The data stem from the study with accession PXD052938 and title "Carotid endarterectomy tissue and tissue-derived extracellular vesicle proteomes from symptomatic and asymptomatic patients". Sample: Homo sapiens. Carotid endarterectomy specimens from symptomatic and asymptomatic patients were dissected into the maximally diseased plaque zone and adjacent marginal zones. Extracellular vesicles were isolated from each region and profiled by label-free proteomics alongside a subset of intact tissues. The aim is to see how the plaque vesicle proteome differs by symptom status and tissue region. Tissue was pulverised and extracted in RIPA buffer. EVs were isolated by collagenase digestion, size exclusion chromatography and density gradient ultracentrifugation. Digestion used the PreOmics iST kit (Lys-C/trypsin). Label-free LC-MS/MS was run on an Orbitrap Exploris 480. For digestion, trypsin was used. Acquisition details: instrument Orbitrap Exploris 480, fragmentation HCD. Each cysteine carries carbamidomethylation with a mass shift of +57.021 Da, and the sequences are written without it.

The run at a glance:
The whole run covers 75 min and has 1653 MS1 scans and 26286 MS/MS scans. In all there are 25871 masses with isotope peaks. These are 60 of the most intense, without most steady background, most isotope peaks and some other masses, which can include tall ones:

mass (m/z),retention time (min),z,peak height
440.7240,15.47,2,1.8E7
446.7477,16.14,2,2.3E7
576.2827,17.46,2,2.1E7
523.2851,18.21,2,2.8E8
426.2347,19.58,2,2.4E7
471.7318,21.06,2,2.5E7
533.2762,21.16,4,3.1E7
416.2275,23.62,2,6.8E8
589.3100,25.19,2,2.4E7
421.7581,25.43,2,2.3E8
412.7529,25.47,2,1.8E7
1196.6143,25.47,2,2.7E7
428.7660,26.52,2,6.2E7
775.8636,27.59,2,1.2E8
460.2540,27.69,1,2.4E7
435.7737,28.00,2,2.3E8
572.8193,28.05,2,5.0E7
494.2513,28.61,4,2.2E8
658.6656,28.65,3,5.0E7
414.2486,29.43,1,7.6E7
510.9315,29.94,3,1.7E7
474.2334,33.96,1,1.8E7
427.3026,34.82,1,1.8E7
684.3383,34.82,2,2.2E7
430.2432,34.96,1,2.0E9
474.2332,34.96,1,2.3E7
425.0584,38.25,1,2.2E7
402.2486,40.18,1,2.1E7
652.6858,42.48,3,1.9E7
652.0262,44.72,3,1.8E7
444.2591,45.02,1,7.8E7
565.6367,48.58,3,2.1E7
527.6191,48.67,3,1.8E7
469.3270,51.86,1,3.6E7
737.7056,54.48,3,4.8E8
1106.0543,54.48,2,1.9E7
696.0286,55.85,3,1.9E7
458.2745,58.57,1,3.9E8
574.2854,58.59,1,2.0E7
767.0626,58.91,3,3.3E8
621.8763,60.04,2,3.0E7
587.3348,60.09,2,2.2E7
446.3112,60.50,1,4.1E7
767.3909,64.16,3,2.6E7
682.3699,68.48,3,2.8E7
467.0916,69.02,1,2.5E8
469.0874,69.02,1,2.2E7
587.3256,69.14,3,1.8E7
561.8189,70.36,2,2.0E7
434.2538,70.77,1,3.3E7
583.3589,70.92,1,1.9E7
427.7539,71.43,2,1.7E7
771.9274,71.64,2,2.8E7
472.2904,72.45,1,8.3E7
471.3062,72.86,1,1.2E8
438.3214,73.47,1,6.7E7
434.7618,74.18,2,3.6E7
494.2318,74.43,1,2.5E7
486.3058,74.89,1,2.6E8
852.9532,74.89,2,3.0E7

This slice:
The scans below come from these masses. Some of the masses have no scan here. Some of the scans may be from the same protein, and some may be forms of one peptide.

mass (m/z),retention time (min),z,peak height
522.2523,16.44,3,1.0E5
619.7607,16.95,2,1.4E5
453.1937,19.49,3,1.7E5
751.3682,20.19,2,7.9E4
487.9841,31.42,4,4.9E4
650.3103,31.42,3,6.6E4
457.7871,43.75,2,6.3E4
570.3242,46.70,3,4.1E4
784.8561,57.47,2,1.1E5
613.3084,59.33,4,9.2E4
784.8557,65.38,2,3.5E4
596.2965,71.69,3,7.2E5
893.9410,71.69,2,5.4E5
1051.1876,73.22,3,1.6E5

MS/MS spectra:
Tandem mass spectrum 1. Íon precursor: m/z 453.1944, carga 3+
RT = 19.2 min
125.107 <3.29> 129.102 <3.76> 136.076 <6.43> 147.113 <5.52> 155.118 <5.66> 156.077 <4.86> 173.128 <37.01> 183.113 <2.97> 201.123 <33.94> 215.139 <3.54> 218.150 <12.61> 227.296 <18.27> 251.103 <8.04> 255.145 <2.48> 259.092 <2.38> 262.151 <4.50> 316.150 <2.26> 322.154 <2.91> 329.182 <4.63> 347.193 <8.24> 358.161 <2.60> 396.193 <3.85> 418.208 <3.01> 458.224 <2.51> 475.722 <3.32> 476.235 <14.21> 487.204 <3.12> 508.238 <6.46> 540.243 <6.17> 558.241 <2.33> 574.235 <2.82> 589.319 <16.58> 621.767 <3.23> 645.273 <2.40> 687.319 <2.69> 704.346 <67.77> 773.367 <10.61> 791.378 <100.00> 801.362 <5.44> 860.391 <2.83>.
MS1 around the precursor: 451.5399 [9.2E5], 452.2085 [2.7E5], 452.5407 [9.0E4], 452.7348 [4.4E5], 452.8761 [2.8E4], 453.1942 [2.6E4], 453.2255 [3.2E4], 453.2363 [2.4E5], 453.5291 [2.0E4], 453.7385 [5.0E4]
What it could be:
1) DYEDLREDM[+15.9949]R (strong, 90%)
Protein: Laminin subunit gamma-1 (LAMC1, P11047)
What each peak is:
322.154,y_2
418.208,y_6 2+
475.722,y_7 2+
540.243,y_8 2+
251.103,a_2
136.076,imm(Y)

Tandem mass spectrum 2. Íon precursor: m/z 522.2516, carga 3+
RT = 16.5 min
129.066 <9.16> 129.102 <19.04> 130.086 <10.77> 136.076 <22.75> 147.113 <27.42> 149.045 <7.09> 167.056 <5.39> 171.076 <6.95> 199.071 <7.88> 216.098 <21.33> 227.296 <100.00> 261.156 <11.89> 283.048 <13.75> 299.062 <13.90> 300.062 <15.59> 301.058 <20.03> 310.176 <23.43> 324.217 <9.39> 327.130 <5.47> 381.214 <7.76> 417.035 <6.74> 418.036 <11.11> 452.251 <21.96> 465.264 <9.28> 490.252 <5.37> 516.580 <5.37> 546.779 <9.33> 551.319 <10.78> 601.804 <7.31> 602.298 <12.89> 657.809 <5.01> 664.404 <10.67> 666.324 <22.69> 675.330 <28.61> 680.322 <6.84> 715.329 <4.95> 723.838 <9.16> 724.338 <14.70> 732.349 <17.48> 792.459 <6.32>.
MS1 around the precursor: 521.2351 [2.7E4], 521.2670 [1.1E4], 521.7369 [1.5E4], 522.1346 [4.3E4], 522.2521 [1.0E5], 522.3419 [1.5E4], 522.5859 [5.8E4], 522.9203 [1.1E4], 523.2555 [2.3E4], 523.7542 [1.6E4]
What it could be:
1) TNEQM[+31.9898]HQLVAAYK (strong, 90%)
Protein: Annexin A6 (ANXA6, P08133)
What each peak is:
147.113,y_1
310.176,y_2
381.214,y_3
452.251,y_4
551.319,y_5
664.404,y_6
792.459,y_7
465.264,y_8 2+
546.779,y_9 2+
675.330,y_11 2+
732.349,y_12 2+
216.098,b_2
129.102,y_1-H2O
130.086,y_1-NH3
602.298,y_10-NH3 2+
666.324,y_11-H2O 2+
723.838,y_12-NH3 2+
199.071,b_2-NH3
327.130,b_3-H2O
516.580,precursor-NH3 3+
136.076,imm(Y)
724.338,y_12-NH3 2+ iso1

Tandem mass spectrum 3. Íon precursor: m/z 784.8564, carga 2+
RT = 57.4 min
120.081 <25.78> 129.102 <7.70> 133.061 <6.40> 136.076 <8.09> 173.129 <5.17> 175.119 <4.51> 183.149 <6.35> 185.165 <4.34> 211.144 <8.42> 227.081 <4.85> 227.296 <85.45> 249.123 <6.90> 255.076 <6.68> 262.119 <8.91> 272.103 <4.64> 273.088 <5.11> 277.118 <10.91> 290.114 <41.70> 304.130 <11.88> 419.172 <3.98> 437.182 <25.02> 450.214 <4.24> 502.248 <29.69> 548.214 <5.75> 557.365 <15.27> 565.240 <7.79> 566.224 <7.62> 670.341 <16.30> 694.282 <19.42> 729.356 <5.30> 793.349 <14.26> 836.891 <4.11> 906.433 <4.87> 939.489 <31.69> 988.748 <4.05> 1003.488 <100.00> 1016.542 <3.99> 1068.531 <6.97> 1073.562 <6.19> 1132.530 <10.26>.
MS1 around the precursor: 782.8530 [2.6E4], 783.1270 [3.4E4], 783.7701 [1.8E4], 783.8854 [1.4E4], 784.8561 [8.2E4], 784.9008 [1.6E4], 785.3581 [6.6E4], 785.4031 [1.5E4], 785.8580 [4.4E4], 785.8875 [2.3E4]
What it could be:
1) SW[+15.9949]FEPLVEDM[+15.9949]QR (moderate, 75%)
Protein: Apolipoprotein E (APOE, P02649), if the peptide is right
What each peak is:
175.119,y_1
450.214,y_3
565.240,y_4
694.282,y_5
793.349,y_6
906.433,y_7
1003.488,y_8
502.248,y_8 2+
1132.530,y_9
290.114,b_2
437.182,b_3
566.224,b_4
729.356,y_6-CH4SO
939.489,y_8-CH4SO
1068.531,y_9-CH4SO
272.103,b_2-H2O
419.172,b_3-H2O
548.214,b_4-H2O
262.119,a_2
183.149,internal PL-CO
211.144,internal PL
249.123,internal FE-CO
277.118,internal FE
120.081,imm(F)

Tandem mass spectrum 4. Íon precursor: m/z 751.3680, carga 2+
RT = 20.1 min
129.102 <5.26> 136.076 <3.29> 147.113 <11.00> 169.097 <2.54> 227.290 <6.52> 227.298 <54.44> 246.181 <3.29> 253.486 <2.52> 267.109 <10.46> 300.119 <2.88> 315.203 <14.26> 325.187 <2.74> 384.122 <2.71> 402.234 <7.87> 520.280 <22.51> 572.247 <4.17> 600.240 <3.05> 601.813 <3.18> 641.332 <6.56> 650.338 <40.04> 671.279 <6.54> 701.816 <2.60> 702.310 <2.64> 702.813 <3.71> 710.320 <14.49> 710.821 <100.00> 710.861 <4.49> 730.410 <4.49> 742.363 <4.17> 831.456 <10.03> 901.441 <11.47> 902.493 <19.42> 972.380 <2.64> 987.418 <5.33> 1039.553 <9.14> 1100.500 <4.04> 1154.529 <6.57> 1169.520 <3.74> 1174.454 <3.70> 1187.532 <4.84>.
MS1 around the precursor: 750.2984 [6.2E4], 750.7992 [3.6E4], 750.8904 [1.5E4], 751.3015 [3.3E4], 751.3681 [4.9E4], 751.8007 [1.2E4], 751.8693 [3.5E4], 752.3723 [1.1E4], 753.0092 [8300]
What it could be:
1) SDPYHATSGALSPAK (very strong, 99%)
Protein: Gap junction alpha-1 protein (GJA1, P17302)
What each peak is:
147.113,y_1
315.203,y_3
402.234,y_4
730.410,y_8
831.456,y_9
902.493,y_10
1039.553,y_11
520.280,y_11 2+
601.813,y_12 2+
650.338,y_13 2+
300.119,b_3
600.240,b_5
671.279,b_6
987.418,b_10
1100.500,b_11
1187.532,b_12
129.102,y_1-H2O
641.332,y_13-H2O 2+
1169.520,b_12-H2O
572.247,a_5
742.363,precursor-H2O 2+
169.097,internal PA
136.076,imm(Y)

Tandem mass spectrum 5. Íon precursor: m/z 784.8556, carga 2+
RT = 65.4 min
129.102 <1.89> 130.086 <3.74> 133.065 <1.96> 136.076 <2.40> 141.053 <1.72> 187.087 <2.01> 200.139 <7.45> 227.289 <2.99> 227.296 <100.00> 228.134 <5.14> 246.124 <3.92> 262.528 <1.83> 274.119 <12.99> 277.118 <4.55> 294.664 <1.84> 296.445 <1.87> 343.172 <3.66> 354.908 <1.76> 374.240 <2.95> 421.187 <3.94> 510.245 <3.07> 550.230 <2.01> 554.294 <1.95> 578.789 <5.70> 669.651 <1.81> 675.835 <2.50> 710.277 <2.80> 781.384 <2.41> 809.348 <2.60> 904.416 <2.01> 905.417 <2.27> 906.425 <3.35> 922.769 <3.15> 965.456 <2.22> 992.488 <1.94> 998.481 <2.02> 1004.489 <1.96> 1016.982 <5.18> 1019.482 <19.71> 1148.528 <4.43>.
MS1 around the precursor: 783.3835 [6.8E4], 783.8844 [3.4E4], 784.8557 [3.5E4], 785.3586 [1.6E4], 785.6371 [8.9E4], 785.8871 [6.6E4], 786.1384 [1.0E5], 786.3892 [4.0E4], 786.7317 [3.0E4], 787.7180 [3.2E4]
What it could be: none found

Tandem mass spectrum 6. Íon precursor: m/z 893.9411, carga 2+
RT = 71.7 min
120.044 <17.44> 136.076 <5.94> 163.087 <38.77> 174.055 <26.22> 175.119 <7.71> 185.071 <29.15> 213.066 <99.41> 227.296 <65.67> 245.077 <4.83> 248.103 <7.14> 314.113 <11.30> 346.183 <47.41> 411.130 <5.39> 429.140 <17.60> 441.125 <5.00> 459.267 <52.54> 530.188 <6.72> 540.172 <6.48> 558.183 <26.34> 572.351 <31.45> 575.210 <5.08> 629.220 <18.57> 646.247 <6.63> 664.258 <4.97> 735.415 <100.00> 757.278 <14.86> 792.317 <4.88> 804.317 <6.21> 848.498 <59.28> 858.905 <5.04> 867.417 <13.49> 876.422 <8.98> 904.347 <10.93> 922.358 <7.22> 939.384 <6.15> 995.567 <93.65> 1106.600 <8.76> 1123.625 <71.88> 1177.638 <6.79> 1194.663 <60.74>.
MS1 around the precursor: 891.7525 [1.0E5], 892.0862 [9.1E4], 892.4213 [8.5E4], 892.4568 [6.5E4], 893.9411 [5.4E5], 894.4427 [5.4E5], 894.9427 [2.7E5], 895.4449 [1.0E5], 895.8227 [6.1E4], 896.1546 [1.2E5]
What it could be:
1) W[+3.9949]GTDEAQFIYILGNR (strong, 90%)
Protein: Annexin A6 (ANXA6, P08133)
What each peak is:
175.119,y_1
346.183,y_3
459.267,y_4
572.351,y_5
735.415,y_6
848.498,y_7
995.567,y_8
1123.625,y_9
1194.663,y_10
248.103,b_2
664.258,b_6
792.317,b_7
939.384,b_8
1106.600,y_9-NH3
1177.638,y_10-NH3
575.210,b_5-H2O
646.247,b_6-H2O
922.358,b_8-NH3
163.087,a_1
245.077,internal DE
136.076,imm(Y)

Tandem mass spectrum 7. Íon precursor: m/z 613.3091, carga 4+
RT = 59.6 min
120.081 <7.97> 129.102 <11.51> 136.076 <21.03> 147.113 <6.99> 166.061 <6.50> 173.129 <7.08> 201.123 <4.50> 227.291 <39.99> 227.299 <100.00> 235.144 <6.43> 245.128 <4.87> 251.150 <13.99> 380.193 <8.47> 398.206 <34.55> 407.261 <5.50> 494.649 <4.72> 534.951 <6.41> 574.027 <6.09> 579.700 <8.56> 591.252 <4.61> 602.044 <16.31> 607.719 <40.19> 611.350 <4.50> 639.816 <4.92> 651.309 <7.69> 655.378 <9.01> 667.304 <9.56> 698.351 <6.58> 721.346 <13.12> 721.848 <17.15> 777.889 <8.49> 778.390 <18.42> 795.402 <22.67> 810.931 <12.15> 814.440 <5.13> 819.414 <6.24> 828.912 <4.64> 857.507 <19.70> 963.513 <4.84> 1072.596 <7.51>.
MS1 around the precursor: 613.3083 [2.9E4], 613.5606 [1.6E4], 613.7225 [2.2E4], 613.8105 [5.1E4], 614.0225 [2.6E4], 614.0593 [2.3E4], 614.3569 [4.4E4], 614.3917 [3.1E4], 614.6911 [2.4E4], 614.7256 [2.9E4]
What it could be:
1) LHEATDYPW[+3.9949]RPALTPFEFQK (very weak, 35%)
Protein: Laminin subunit gamma-1 (LAMC1, P11047), if the peptide is right
What each peak is:
147.113,y_1
698.351,y_5
795.402,y_6
398.206,y_6 2+
810.931,y_13 2+
251.150,b_2
380.193,b_3
667.304,b_6
721.346,b_12 2+
777.889,b_13 2+
129.102,y_1-H2O
819.414,b_14-H2O 2+
120.081,imm(F)
136.076,imm(Y)
721.848,b_12 2+ iso1

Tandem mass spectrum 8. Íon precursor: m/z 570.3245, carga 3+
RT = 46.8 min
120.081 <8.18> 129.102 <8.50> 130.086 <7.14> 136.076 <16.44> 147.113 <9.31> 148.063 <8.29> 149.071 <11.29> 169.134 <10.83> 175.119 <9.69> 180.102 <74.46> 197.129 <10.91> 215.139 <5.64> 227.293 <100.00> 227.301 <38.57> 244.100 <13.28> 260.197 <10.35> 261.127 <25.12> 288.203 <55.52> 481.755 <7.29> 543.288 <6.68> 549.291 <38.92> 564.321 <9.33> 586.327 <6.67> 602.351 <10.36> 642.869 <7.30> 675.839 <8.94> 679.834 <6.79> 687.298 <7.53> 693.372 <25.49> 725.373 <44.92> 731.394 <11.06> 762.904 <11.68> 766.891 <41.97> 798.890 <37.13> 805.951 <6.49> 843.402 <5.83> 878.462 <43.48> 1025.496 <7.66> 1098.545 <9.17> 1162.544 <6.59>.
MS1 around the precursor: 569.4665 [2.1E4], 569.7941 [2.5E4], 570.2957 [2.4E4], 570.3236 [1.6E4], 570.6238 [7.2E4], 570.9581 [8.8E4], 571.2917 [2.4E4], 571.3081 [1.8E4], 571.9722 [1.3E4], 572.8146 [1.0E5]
What it could be: unknown

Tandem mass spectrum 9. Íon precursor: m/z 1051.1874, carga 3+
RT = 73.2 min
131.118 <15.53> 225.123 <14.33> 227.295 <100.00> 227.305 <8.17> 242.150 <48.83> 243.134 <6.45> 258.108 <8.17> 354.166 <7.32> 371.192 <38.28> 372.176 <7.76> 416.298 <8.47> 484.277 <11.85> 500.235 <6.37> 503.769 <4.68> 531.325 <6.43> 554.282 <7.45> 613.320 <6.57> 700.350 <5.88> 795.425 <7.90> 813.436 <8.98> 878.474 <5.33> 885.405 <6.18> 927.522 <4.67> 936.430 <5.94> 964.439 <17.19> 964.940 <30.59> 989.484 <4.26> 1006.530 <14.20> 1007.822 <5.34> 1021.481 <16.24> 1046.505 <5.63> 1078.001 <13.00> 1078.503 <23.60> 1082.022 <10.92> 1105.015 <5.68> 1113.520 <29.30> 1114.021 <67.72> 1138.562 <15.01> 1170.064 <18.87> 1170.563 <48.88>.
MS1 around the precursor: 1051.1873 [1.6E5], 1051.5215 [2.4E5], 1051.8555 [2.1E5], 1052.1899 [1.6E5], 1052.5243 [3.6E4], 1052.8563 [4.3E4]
What it could be:
1) LQELESLIANLGTGDEM[+15.9949]VTDQAFEDRLK (very strong, 99%)
Protein: Laminin subunit gamma-1 (LAMC1, P11047)
What each peak is:
416.298,y_3
531.325,y_4
878.474,y_7
1006.530,y_8
503.769,y_8 2+
885.405,y_15 2+
964.439,y_17 2+
1078.001,y_19 2+
1113.520,y_20 2+
1170.064,y_21 2+
242.150,b_2
371.192,b_3
484.277,b_4
613.320,b_5
700.350,b_6
813.436,b_7
1105.015,y_20-NH3 2+
225.123,b_2-NH3
354.166,b_3-NH3
795.425,b_7-H2O
243.134,internal EL
258.108,internal QE
372.176,internal ELE
500.235,internal QELE
964.940,y_17 2+ iso1
1078.503,y_19 2+ iso1
1114.021,y_20 2+ iso1
1170.563,y_21 2+ iso1

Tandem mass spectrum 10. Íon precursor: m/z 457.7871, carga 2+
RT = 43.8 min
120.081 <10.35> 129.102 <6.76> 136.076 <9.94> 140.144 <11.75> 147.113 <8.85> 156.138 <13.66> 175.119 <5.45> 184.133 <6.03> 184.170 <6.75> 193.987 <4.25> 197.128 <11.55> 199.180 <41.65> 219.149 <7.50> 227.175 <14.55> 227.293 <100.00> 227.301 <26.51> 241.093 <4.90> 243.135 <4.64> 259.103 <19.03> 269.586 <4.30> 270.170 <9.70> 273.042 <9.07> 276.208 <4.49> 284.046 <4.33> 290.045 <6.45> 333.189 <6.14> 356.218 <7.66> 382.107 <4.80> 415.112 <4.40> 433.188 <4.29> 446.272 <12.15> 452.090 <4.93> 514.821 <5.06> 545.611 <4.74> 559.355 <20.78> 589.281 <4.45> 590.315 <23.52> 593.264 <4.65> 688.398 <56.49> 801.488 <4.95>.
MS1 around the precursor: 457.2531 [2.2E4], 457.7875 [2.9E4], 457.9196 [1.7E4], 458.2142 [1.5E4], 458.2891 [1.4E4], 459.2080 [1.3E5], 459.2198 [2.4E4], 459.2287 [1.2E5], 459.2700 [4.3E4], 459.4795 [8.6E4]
What it could be:
1) LIEILASR (very strong, 99%)
Protein: Annexin A6 (ANXA6, P08133) (or a close relative)
What each peak is:
175.119,y_1
333.189,y_3
446.272,y_4
559.355,y_5
688.398,y_6
801.488,y_7
227.175,b_2
356.218,b_3
199.180,a_2

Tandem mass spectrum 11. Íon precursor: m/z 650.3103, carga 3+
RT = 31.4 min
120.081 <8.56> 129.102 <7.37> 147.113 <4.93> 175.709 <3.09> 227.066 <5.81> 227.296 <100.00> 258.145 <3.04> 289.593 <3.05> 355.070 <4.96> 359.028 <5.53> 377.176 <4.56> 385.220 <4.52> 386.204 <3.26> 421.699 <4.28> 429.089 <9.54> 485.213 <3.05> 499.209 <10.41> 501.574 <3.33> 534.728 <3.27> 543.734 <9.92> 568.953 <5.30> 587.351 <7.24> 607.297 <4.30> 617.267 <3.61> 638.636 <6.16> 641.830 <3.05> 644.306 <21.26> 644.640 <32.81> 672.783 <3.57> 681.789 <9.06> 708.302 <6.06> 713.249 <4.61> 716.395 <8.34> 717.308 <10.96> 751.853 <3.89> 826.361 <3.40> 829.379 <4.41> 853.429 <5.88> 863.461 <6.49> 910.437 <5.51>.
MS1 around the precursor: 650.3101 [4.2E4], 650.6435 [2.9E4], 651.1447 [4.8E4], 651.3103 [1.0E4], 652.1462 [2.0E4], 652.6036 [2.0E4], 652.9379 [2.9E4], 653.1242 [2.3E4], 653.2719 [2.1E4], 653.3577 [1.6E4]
What it could be:
1) EDGGFRHSEAFEALQQK (strong, 90%)
Protein: Cytoskeleton-associated protein 4 (CKAP4, Q07065)
What each peak is:
147.113,y_1
587.351,y_5
716.395,y_6
863.461,y_7
568.953,y_15 3+
910.437,y_16 2+
607.297,y_16 3+
543.734,b_10 2+
617.267,b_11 2+
681.789,b_12 2+
717.308,b_13 2+
129.102,y_1-H2O
258.145,y_2-NH3
385.220,y_3-H2O
386.204,y_3-NH3
227.066,b_2-H2O
499.209,b_9-H2O 2+
534.728,b_10-H2O 2+
672.783,b_12-H2O 2+
708.302,b_13-H2O 2+
644.306,precursor-H2O 3+
644.640,precursor-NH3 3+
120.081,imm(F)

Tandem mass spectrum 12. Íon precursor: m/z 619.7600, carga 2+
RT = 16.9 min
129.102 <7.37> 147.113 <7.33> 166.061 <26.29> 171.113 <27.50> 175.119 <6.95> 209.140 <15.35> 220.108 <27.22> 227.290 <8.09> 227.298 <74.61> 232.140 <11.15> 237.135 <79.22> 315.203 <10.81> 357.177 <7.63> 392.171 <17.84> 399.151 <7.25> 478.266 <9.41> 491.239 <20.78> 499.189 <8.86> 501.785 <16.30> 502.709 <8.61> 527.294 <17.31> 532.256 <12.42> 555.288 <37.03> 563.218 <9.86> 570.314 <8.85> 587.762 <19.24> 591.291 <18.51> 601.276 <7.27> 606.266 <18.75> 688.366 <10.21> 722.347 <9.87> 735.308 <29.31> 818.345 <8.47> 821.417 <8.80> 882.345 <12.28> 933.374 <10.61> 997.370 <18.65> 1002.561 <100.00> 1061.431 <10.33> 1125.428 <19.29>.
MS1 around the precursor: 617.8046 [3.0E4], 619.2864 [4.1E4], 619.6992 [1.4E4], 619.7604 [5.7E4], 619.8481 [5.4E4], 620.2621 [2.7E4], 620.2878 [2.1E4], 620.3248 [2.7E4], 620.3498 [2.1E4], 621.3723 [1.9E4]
What it could be:
1) LGADM[+15.9949]EDVCGR (very strong, 99%)
Protein: Apolipoprotein E (APOE, P02649)
What each peak is:
175.119,y_1
232.140,y_2
392.171,y_3
491.239,y_4
606.266,y_5
735.308,y_6
882.345,y_7
997.370,y_8
499.189,y_8 2+
1125.428,y_10
563.218,y_10 2+
171.113,b_2
357.177,b_4
818.345,y_7-CH4SO
933.374,y_8-CH4SO
1061.431,y_10-CH4SO
587.762,precursor-CH4SO 2+

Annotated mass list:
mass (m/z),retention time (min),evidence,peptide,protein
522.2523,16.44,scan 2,TNEQM[+31.9898]HQLVAAYK,ANXA6
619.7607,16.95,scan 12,LGADM[+15.9949]EDVCGR,APOE
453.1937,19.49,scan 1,DYEDLREDM[+15.9949]R,LAMC1
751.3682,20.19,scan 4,SDPYHATSGALSPAK,GJA1
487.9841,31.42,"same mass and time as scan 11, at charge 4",EDGGFRHSEAFEALQQK,CKAP4
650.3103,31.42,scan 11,EDGGFRHSEAFEALQQK,CKAP4
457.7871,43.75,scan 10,LIEILASR,ANXA6 (or a close relative)
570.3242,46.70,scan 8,no label,-
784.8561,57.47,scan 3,SW[+15.9949]FEPLVEDM[+15.9949]QR (uncertain),"APOE, if the peptide is right"
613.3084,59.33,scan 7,LHEATDYPW[+3.9949]RPALTPFEFQK (only a guess),"LAMC1, if the peptide is right"
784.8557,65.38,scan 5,no label,-
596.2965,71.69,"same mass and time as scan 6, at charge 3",W[+3.9949]GTDEAQFIYILGNR,ANXA6
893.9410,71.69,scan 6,W[+3.9949]GTDEAQFIYILGNR,ANXA6
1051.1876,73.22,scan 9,LQELESLIANLGTGDEM[+15.9949]VTDQAFEDRLK,LAMC1

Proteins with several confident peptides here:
- Scans 1 and 9: 2 peptides of Laminin subunit gamma-1 (LAMC1, P11047). These scans cover residues 1049-1076 and 1306-1315 of its 1609 residues. Scan 7 may belong here too.
- Scans 2, 6 and 10: 3 peptides of Annexin A6 (ANXA6, P08133). These scans cover residues 115-135 and 192-206 of its 673 residues. 1 of the peptides could also come from a close relative.